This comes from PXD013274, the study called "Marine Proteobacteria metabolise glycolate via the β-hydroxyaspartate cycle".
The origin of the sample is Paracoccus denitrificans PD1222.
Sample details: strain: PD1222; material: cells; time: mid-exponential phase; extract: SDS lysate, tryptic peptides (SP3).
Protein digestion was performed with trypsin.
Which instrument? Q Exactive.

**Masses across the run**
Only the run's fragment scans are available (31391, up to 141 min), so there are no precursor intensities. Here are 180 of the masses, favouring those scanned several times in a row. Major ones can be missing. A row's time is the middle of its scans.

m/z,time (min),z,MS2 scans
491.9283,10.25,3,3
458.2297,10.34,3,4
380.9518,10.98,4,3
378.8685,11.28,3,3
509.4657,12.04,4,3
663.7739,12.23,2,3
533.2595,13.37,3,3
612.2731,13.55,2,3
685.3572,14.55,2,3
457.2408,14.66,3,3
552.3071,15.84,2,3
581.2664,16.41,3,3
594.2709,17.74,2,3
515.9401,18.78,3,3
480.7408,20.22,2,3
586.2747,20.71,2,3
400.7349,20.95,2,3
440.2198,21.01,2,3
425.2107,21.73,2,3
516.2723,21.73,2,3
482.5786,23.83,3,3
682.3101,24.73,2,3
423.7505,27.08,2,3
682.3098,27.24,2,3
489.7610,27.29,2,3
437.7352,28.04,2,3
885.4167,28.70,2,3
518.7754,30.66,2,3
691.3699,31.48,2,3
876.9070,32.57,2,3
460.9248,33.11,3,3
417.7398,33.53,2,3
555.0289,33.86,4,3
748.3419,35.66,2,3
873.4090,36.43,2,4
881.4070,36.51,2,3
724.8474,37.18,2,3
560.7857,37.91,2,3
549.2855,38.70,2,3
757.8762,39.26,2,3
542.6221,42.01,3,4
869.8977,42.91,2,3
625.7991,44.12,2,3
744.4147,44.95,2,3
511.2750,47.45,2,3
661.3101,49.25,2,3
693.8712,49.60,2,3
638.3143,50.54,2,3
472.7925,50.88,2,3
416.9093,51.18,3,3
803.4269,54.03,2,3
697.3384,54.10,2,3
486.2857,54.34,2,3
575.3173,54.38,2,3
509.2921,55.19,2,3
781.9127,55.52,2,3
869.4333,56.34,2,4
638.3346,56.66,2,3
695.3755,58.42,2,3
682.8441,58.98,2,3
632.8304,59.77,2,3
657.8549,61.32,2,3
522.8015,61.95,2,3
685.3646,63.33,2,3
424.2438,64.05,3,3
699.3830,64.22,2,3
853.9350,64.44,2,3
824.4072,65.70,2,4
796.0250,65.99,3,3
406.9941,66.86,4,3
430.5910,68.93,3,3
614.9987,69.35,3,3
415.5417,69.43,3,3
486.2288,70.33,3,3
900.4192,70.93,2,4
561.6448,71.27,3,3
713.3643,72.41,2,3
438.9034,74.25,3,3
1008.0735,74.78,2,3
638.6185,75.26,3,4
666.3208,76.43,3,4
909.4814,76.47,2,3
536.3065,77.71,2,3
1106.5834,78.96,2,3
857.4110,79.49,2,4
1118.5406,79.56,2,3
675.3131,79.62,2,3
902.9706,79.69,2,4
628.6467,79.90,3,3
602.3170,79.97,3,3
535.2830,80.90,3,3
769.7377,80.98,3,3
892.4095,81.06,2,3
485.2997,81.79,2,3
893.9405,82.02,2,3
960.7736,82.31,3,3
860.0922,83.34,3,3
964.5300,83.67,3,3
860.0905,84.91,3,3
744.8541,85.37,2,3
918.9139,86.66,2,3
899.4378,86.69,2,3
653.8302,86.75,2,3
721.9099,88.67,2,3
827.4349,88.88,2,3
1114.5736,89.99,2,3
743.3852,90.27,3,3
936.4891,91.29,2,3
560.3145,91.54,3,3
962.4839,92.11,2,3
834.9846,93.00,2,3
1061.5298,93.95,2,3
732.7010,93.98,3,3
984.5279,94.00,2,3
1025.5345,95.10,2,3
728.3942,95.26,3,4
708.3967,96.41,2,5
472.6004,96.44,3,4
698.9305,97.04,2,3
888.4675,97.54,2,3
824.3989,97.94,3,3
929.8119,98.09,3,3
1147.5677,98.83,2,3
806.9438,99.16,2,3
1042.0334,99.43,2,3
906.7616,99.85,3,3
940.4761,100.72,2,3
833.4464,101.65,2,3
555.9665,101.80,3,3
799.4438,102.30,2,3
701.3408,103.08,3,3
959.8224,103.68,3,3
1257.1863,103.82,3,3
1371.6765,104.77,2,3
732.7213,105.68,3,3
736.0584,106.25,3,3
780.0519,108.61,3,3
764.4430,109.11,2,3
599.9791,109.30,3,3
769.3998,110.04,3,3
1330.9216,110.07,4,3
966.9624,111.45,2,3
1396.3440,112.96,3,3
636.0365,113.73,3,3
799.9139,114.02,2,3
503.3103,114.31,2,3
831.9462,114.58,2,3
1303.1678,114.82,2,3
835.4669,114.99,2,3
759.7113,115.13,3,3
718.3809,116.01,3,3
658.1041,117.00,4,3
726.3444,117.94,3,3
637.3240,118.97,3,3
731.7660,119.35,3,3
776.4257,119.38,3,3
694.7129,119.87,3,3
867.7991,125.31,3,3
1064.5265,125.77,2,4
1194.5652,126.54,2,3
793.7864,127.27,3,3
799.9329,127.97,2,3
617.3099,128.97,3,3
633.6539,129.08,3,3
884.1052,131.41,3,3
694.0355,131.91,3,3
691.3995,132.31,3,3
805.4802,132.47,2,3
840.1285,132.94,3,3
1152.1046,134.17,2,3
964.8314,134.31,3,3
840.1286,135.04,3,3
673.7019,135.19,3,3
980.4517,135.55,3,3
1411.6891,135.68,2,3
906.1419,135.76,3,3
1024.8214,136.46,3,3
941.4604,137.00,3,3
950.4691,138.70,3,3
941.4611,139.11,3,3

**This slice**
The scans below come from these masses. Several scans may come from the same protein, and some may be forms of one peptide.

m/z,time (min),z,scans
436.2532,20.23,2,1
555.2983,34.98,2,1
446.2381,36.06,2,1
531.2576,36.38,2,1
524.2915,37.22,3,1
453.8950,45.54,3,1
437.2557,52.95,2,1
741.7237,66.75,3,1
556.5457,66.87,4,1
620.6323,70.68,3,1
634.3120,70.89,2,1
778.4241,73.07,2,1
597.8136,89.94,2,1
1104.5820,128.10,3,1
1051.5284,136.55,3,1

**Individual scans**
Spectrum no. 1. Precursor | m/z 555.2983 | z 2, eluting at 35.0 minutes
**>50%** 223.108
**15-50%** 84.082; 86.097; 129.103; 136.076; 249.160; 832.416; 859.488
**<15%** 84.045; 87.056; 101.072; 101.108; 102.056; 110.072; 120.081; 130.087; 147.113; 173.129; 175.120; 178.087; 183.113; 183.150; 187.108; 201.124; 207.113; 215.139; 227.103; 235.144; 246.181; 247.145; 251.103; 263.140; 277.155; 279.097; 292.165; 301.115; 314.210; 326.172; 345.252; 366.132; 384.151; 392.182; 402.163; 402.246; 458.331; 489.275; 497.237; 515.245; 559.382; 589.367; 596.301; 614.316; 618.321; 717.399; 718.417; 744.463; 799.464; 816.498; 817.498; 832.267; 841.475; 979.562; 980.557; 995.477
Proposed peptide: SYDGQTLVVK, high
Source protein: Spermidine/putrescine import ATP-binding protein PotA (potA, A1B401)
Peak identities: y1 = 147.113 | y2 = 246.181 | y3 = 345.252 | y4 = 458.331 | y5 = 559.382 | y7 = 744.463 | y8 = 859.488 | b2 = 251.103 | b3 = 366.132 | y1-H2O = 129.103 | y1-NH3 = 130.087 | y8-H2O = 841.475 | a2 = 223.108 | int(TL) = 215.139 | int(YD) = 279.097 | int(DGQ) = 301.115 | int(TLV) = 314.210 | int(DGQT) = 402.163 | Imm-Q-NH3 = 84.045 | Imm-K-NH3 = 84.082 | Imm-L/I = 86.097 | Imm-Q = 101.072 | Imm-K = 101.108 | Imm-Y = 136.076

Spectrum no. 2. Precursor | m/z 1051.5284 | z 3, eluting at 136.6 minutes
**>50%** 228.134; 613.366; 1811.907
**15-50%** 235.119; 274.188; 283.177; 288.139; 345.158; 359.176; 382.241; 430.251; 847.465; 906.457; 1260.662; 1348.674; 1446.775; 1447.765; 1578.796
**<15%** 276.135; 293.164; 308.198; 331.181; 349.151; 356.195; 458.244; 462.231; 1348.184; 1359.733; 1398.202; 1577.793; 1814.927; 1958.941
Proposed peptide: GIGMVFQNYALFPHMSVGENLSFPLEVR, fairly high
Source protein: Spermidine/putrescine import ATP-binding protein PotA (potA, A1B401)
Peak identities: y2 = 274.188 | y5 = 613.366 | y7 = 847.465 | y11 = 1260.662 | y12 = 1359.733 | y13 = 1446.775 | y14 = 1577.793 | y16 = 1811.907 | y16^2 = 906.457 | y23^2 = 1348.184 | b3 = 228.134 | b4 = 359.176 | b5 = 458.244 | a4 = 331.181 | a5 = 430.251 | int(PH) = 235.119 | int(FQ) = 276.135 | int(GMV) = 288.139 | int(NYA) = 349.151 | y14 M+1 = 1578.796

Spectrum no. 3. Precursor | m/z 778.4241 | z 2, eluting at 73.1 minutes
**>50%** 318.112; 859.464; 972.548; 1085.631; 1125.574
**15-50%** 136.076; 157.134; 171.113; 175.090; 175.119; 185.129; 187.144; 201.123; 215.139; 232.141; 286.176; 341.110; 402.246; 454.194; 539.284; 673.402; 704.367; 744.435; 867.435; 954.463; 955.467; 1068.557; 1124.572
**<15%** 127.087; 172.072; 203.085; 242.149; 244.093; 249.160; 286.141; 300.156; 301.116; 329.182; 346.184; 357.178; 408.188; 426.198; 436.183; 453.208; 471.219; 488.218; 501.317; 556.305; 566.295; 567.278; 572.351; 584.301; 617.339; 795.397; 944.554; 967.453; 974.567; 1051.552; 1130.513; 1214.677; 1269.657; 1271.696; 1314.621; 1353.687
Proposed peptide: LGNGELIDATAVNIR, high
Source protein: Spermidine/putrescine import ATP-binding protein PotA (potA, A1B401)
Peak identities: y1 = 175.119 | y3 = 402.246 | y4 = 501.317 | y5 = 572.351 | y6 = 673.402 | y7 = 744.435 | y8 = 859.464 | y9 = 972.548 | y10 = 1085.631 | y11 = 1214.677 | y12 = 1271.696 | b2 = 171.113 | b5 = 471.219 | b6 = 584.301 | b5-H2O = 453.208 | b5-NH3 = 454.194 | b6-H2O = 566.295 | b6-NH3 = 567.278 | a6 = 556.305 | int(GEL) = 300.156 | int(NGE) = 301.116

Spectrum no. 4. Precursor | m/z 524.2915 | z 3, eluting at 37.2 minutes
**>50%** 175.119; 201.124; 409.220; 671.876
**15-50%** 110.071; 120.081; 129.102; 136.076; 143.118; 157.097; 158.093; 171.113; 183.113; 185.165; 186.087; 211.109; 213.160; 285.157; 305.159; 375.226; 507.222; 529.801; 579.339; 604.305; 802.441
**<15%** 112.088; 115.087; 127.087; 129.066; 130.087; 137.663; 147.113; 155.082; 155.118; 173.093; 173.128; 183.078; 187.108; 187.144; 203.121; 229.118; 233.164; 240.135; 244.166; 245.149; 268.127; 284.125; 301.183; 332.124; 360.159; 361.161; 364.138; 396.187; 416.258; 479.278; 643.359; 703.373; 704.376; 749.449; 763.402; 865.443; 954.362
Proposed peptide: EVGQVTTVSIRPER, fairly high
Source protein: Spermidine/putrescine import ATP-binding protein PotA (potA, A1B401)
Peak identities: y1 = 175.119 | y8^2 = 479.278 | y9^2 = 529.801 | y10^2 = 579.339 | y11^2 = 643.359 | y12^2 = 671.876 | b2 = 229.118 | y1-NH3 = 158.093 | b2-H2O = 211.109 | b3-H2O = 268.127 | b4-H2O = 396.187 | a2 = 201.124 | int(VGQ) = 285.157 | Imm-R-NH3 = 112.088

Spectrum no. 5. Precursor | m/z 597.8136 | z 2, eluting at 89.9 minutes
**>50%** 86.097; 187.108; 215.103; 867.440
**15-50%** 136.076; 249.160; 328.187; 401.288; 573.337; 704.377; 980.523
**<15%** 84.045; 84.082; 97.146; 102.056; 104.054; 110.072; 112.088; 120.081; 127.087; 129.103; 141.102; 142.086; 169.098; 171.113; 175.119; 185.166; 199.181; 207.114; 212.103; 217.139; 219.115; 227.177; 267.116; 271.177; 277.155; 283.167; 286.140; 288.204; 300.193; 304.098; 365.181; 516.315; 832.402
Proposed peptide: DVIYMGDILR, high
Source protein: Spermidine/putrescine import ATP-binding protein PotA (potA, A1B401)
Peak identities: y1 = 175.119 | y2 = 288.204 | y3 = 401.288 | y4 = 516.315 | y5 = 573.337 | y6 = 704.377 | y7 = 867.440 | y8 = 980.523 | b2 = 215.103 | b3 = 328.187 | y2-NH3 = 271.177 | a2 = 187.108 | a3 = 300.193 | int(IL-CO) = 199.181 | int(IL) = 227.177 | int(IY-CO) = 249.160 | int(IY) = 277.155 | int(GDI) = 286.140 | int(MGD) = 304.098 | Imm-L/I = 86.097 | Imm-M = 104.054 | Imm-R-NH3 = 112.088 | Imm-Y = 136.076

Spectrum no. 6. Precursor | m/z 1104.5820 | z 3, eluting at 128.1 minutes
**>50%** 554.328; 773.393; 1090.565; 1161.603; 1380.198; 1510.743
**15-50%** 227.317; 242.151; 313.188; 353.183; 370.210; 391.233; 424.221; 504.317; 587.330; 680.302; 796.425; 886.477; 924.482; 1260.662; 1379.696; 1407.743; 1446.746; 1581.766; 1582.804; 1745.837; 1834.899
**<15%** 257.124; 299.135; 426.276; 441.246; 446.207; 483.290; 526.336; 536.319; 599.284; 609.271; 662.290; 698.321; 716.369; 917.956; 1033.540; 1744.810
Proposed peptide: IQQLAPPPVLYEQPENSFVAGFIGENNALR, fairly high
Source protein: Spermidine/putrescine import ATP-binding protein PotA (potA, A1B401)
Peak identities: y5 = 587.330 | y6 = 716.369 | y7 = 773.393 | y8 = 886.477 | y9 = 1033.540 | y10 = 1090.565 | y11 = 1161.603 | y12 = 1260.662 | y13 = 1407.743 | y17 = 1834.899 | y17^2 = 917.956 | y25^2 = 1379.696 | b2 = 242.151 | b3 = 370.210 | b4 = 483.290 | b5 = 554.328 | b3-NH3 = 353.183 | b5-H2O = 536.319 | a5 = 526.336 | int(QQ) = 257.124 | int(QLA) = 313.188 | int(PPPV) = 391.233 | int(QQLA) = 441.246 | int(PPPVL) = 504.317 | y25^2 M+1 = 1380.198

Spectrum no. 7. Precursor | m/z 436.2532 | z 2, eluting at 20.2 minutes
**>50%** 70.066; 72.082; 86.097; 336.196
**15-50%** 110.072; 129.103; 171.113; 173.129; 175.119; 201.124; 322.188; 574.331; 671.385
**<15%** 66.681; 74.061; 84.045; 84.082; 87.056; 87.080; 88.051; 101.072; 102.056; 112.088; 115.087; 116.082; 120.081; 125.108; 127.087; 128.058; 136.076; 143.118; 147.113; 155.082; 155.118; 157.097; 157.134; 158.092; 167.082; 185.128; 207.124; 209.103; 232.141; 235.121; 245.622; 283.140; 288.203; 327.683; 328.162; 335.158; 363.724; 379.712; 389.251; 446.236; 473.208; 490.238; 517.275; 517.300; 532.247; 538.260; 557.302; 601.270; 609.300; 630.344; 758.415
Proposed peptide: LSPGQTIR, high
Source protein: Spermidine/putrescine import ATP-binding protein PotA (potA, A1B401)
Peak identities: y1 = 175.119 | y2 = 288.203 | y3 = 389.251 | y5 = 574.331 | y6 = 671.385 | y6^2 = 336.196 | y7 = 758.415 | y7^2 = 379.712 | b2 = 201.124 | y1-NH3 = 158.092 | y5-NH3 = 557.302 | y6-NH3^2 = 327.683 | a2 = 173.129 | int(PG-CO) = 127.087 | int(PG) = 155.082 | int(PGQ) = 283.140 | Imm-P = 70.066 | Imm-T = 74.061 | Imm-Q-NH3 = 84.045 | Imm-L/I = 86.097 | Imm-Q = 101.072 | Imm-R-NH3 = 112.088
Probable co-eluting peptide: SRNDQVATDFR, charge 3, m/z 436.88; its peaks: y2 = 322.188 | b4 = 473.208 | y4 = 538.260 | b5 = 601.270 | y5 = 609.300

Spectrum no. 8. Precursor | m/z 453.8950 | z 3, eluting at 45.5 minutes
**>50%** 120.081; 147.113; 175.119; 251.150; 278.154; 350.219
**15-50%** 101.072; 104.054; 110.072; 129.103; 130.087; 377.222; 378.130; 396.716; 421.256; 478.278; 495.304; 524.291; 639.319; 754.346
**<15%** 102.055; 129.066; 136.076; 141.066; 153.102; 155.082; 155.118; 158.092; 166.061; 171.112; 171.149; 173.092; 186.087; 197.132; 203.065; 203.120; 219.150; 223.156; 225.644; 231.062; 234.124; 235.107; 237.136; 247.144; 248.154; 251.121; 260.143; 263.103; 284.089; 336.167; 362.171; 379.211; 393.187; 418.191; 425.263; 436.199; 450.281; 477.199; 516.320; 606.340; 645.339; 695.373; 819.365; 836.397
Proposed peptide: LHVAGQDDFVMK, high
Source protein: Spermidine/putrescine import ATP-binding protein PotA (potA, A1B401)
Peak identities: y1 = 147.113 | y2 = 278.154 | y3 = 377.222 | y4 = 524.291 | y5 = 639.319 | y6 = 754.346 | b2 = 251.150 | b3 = 350.219 | b4 = 421.256 | b5 = 478.278 | b6 = 606.340 | b8 = 836.397 | y1-H2O = 129.103 | y1-NH3 = 130.087 | y2-H2O = 260.143 | b8-NH3 = 819.365 | a2 = 223.156 | a5 = 450.281 | int(AG) = 129.066 | int(GQ-CO) = 158.092 | int(VA) = 171.112 | int(GQ) = 186.087 | int(DD-CO) = 203.065 | int(FV-CO) = 219.150 | int(DD) = 231.062 | int(DF-CO) = 235.107 | int(HV) = 237.136 | int(FV) = 247.144 | int(DF) = 263.103 | int(DFV) = 362.171 | int(DDF) = 378.130 | int(DDFV) = 477.199 | Imm-Q = 101.072 | Imm-M = 104.054 | Imm-H = 110.072 | Imm-F = 120.081

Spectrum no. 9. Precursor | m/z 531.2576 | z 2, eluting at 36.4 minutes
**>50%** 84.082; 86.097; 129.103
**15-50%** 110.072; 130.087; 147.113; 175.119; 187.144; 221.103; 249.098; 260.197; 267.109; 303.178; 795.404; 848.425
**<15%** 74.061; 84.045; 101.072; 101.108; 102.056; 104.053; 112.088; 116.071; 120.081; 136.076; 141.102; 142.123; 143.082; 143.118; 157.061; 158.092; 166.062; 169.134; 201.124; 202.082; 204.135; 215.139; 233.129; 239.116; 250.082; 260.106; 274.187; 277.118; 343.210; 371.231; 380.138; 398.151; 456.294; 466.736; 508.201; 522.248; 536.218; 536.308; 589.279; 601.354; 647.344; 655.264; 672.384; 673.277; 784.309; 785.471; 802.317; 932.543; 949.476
Proposed peptide: EHMQFEIK, high
Source protein: Spermidine/putrescine import ATP-binding protein PotA (potA, A1B401)
Peak identities: y1 = 147.113 | y2 = 260.197 | y4 = 536.308 | y6 = 795.404 | y7^2 = 466.736 | b2 = 267.109 | b3 = 398.151 | b5 = 673.277 | b6 = 802.317 | y1-H2O = 129.103 | y1-NH3 = 130.087 | y3-H2O = 371.231 | y5-NH3 = 647.344 | b2-H2O = 249.098 | b3-H2O = 380.138 | b4-H2O = 508.201 | b5-H2O = 655.264 | b6-H2O = 784.309 | a1 = 102.056 | a2 = 239.116 | parent-H2O^2 = 522.248 | int(MQ) = 260.106 | int(FE) = 277.118 | int(MQFE) = 536.218 | Imm-E-H2O = 84.045 | Imm-K-NH3 = 84.082 | Imm-L/I = 86.097 | Imm-Q = 101.072 | Imm-K = 101.108 | Imm-M = 104.053 | Imm-H = 110.072 | Imm-F = 120.081
Probable co-eluting peptide: ITGGYDLPAR, charge 2, m/z 531.78; its peaks: y1 = 175.119 | b2 = 215.139 | y3 = 343.210 | y4 = 456.294 | y8 = 848.425 | y9 = 949.476

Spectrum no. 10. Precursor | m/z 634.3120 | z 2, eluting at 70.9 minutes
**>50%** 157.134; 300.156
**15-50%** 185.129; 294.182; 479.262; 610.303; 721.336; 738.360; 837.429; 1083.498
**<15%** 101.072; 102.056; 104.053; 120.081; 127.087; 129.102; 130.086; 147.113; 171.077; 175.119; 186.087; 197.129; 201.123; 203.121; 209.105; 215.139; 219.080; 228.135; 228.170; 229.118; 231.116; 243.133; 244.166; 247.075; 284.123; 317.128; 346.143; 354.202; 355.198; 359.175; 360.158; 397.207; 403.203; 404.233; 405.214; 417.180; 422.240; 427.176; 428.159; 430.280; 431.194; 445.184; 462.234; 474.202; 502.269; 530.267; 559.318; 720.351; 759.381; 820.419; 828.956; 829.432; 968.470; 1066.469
Proposed peptide: ALDMVQMGQFK, high
Source protein: Spermidine/putrescine import ATP-binding protein PotA (potA, A1B401)
Peak identities: y1 = 147.113 | y2 = 294.182 | y3 = 422.240 | y4 = 479.262 | y5 = 610.303 | y6 = 738.360 | y7 = 837.429 | y8 = 968.470 | y9 = 1083.498 | b2 = 185.129 | b3 = 300.156 | b4 = 431.194 | b5 = 530.267 | y1-H2O = 129.102 | y1-NH3 = 130.086 | y3-H2O = 404.233 | y3-NH3 = 405.214 | y4-NH3 = 462.234 | y6-NH3 = 721.336 | y9-NH3 = 1066.469 | a2 = 157.134 | a4 = 403.203 | a5 = 502.269 | int(GQ) = 186.087 | int(LD-CO) = 201.123 | int(MV-CO) = 203.121 | int(DM-CO) = 219.080 | int(VQ) = 228.135 | int(LD) = 229.118 | int(MV) = 231.116 | int(DM) = 247.075 | int(QMG) = 317.128 | int(DMV) = 346.143 | int(MVQ) = 359.175 | int(LDM) = 360.158 | int(QMGQ) = 445.184 | int(DMVQ) = 474.202 | Imm-Q = 101.072 | Imm-M = 104.053 | Imm-F = 120.081

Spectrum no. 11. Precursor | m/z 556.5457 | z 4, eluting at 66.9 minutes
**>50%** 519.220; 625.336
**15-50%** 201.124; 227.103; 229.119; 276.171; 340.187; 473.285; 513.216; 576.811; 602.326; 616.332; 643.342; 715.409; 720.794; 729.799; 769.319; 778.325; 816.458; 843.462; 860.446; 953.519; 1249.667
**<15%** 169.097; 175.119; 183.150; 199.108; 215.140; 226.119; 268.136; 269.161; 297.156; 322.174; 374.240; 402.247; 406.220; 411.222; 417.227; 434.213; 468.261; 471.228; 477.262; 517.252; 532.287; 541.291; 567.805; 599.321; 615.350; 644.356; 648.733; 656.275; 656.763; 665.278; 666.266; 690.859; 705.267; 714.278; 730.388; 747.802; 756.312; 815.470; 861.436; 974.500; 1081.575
Proposed peptide: VEFKPELMPAGAHTIEAQVR, high
Source protein: Spermidine/putrescine import ATP-binding protein PotA (potA, A1B401)
Peak identities: y1 = 175.119 | y3 = 402.247 | y4 = 473.285 | y5 = 602.326 | y6 = 715.409 | y7 = 816.458 | y8 = 953.519 | y8^2 = 477.262 | y10 = 1081.575 | y10^2 = 541.291 | y11^2 = 576.811 | y12 = 1249.667 | y12^2 = 625.336 | y12^3 = 417.227 | y13^2 = 690.859 | y16^2 = 860.446 | b2 = 229.119 | b7 = 843.462 | b8 = 974.500 | y8-H2O^2 = 468.261 | y10-H2O^2 = 532.287 | y11-H2O^2 = 567.805 | y12-H2O^2 = 616.332 | a2 = 201.124 | a7 = 815.470 | int(PA) = 169.097 | int(PE-CO) = 199.108 | int(TI) = 215.140 | int(PAG) = 226.119 | int(PE) = 227.103 | int(FK) = 276.171 | int(PAGA) = 297.156 | int(PEL-H2O) = 322.174 | int(PEL) = 340.187 | int(PAGAH) = 434.213 | int(PELM) = 471.228

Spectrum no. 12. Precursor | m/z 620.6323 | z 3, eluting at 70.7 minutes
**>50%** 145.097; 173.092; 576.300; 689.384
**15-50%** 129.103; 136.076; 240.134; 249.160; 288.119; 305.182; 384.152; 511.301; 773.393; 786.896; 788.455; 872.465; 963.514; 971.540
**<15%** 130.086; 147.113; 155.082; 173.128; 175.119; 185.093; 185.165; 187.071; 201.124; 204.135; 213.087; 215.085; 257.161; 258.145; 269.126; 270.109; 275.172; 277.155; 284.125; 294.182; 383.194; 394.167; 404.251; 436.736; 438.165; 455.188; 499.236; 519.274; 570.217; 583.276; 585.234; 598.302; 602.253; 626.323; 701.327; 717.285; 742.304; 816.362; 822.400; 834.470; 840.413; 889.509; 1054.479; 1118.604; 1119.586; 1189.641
Proposed peptide: TADPGNDAFVVFDHVQK, fairly high
Source protein: Spermidine/putrescine import ATP-binding protein PotA (potA, A1B401)
Peak identities: y1 = 147.113 | y2 = 275.172 | y4 = 511.301 | y5 = 626.323 | y6 = 773.393 | y7 = 872.465 | y7^2 = 436.736 | y8 = 971.540 | y9 = 1118.604 | y10 = 1189.641 | y14^2 = 786.896 | b2 = 173.092 | b3 = 288.119 | b8 = 742.304 | y1-H2O = 129.103 | y1-NH3 = 130.086 | y2-H2O = 257.161 | y2-NH3 = 258.145 | b2-H2O = 155.082 | b3-H2O = 270.109 | a2 = 145.097 | int(DP-CO) = 185.093 | int(AD) = 187.071 | int(DP) = 213.087 | int(PGN) = 269.126 | int(ADP) = 284.125 | int(DPGN) = 384.152 | int(PGNDA) = 455.188
Probable co-eluting peptide: EKPGEVAEMTVIGDVTGK, charge 3, m/z 620.65; its peaks: y2 = 204.135 | y3 = 305.182 | y4 = 404.251 | y5 = 519.274 | y6 = 576.300 | y7 = 689.384 | y8 = 788.455 | b8 = 840.413

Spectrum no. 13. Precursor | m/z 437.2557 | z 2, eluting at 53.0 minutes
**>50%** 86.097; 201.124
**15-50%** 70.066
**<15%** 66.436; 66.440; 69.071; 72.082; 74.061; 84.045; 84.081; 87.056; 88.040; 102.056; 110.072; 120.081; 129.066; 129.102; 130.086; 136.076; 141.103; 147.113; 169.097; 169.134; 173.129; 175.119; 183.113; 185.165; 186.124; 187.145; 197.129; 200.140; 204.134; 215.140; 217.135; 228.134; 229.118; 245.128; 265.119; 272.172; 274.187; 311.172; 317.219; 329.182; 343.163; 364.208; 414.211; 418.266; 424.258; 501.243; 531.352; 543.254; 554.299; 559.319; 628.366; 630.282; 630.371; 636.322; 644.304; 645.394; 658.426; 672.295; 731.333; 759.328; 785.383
Proposed peptide: DLNLTIGK, high
Source protein: Spermidine/putrescine import ATP-binding protein PotA (potA, A1B401)
Peak identities: y1 = 147.113 | y2 = 204.134 | y3 = 317.219 | y4 = 418.266 | y5 = 531.352 | y6 = 645.394 | b2 = 229.118 | b3 = 343.163 | y1-H2O = 129.102 | y1-NH3 = 130.086 | y2-H2O = 186.124 | y6-NH3 = 628.366 | a1 = 88.040 | a2 = 201.124 | int(LT-CO) = 187.145 | int(LT-H2O) = 197.129 | int(LN-CO) = 200.140 | int(LT) = 215.140 | int(LN) = 228.134 | int(NLT-H2O) = 311.172 | int(NLT) = 329.182 | Imm-T = 74.061 | Imm-K-NH3 = 84.081 | Imm-L/I = 86.097 | Imm-N = 87.056

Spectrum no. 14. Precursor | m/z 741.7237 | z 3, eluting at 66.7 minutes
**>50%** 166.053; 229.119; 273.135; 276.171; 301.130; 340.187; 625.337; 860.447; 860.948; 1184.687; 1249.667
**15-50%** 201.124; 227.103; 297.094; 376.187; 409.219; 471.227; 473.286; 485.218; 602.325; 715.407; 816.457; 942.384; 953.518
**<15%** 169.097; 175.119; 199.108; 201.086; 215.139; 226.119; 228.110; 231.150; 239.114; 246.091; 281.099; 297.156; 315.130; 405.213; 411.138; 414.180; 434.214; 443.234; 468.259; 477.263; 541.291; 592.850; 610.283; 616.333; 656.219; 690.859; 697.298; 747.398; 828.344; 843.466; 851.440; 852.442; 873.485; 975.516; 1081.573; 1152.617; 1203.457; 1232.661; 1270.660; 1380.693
Same neutral mass as scan 11, in a different charge state and at about the same time. Shared peaks include that scan's y8, y8^2, y10, y10^2, y12, y12^2, y13^2 and y16^2.
Proposed peptide: VEFKPELMPAGAHTIEAQVR, high
Source protein: Spermidine/putrescine import ATP-binding protein PotA (potA, A1B401)
Peak identities: y1 = 175.119 | y4 = 473.286 | y5 = 602.325 | y6 = 715.407 | y7 = 816.457 | y8 = 953.518 | y8^2 = 477.263 | y10 = 1081.573 | y10^2 = 541.291 | y11 = 1152.617 | y12 = 1249.667 | y12^2 = 625.337 | y13 = 1380.693 | y13^2 = 690.859 | y14^2 = 747.398 | y16^2 = 860.447 | b2 = 229.119 | b3 = 376.187 | b7 = 843.466 | b12 = 1270.660 | y8-H2O^2 = 468.259 | y12-H2O^2 = 616.333 | y16-H2O^2 = 851.440 | a2 = 201.124 | int(PE-CO) = 199.108 | int(EA) = 201.086 | int(TI) = 215.139 | int(PAG) = 226.119 | int(PE) = 227.103 | int(HT) = 239.114 | int(FK) = 276.171 | int(PEL) = 340.187 | int(EFK) = 405.213 | int(PAGAH) = 434.214 | int(PELM) = 471.227 | y16^2 M+1 = 860.948
Probable co-eluting peptide: APAGGMPDMGGMGGMM(+15.99), charge 2, m/z 742.28; its peaks: y1 = 166.053 | b2 = 169.097 | y2 = 297.094 | b4 = 297.156 | y4 = 411.138 | b6 = 485.218 | y7 = 656.219 | b8 = 697.298 | b9 = 828.344 | b11 = 942.384

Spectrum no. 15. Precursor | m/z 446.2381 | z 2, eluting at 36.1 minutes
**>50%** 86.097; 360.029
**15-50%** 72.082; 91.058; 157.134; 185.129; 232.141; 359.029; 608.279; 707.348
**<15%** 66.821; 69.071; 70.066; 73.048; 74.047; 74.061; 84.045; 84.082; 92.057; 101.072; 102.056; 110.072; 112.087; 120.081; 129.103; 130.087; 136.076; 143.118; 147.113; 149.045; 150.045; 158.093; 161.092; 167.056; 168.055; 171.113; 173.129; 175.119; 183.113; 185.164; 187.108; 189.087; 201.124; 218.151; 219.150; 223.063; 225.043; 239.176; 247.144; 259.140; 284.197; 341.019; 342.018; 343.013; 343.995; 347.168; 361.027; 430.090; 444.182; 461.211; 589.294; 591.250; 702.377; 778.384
Proposed peptide: IAVFNDGR, high
Source protein: Spermidine/putrescine import ATP-binding protein PotA (potA, A1B401)
Peak identities: y1 = 175.119 | y2 = 232.141 | y3 = 347.168 | y4 = 461.211 | y5 = 608.279 | y6 = 707.348 | y7 = 778.384 | b2 = 185.129 | b3 = 284.197 | y1-NH3 = 158.093 | y4-NH3 = 444.182 | y5-NH3 = 591.250 | a2 = 157.134 | int(AV-CO) = 143.118 | int(AV) = 171.113 | int(VF-CO) = 219.150 | int(VF) = 247.144 | Imm-V = 72.082 | Imm-L/I = 86.097 | Imm-R-NH3 = 112.087 | Imm-F = 120.081

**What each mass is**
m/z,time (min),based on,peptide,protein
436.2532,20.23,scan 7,LSPGQTIR,potA
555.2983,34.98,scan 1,SYDGQTLVVK,potA
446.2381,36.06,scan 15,IAVFNDGR,potA
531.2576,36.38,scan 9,EHMQFEIK,potA
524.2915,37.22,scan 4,EVGQVTTVSIRPER,potA
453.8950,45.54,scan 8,LHVAGQDDFVMK,potA
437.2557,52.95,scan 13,DLNLTIGK,potA
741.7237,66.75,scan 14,VEFKPELMPAGAHTIEAQVR,potA
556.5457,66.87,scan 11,VEFKPELMPAGAHTIEAQVR,potA
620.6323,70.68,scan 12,TADPGNDAFVVFDHVQK,potA
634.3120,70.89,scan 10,ALDMVQMGQFK,potA
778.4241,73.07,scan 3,LGNGELIDATAVNIR,potA
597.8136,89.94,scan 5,DVIYMGDILR,potA
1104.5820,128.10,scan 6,IQQLAPPPVLYEQPENSFVAGFIGENNALR,potA
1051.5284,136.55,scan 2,GIGMVFQNYALFPHMSVGENLSFPLEVR,potA

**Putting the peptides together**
- Scans 1, 2, 3, 4, 5, 6, 7, 8, 9, 10, 11, 12, 13, 14 and 15: 14 peptides of Spermidine/putrescine import ATP-binding protein PotA (potA, A1B401). These scans cover residues 2-36, 84-111, 125-135, 178-185, 212-249, 264-322, 325-336 and 346-353 of its 367 residues.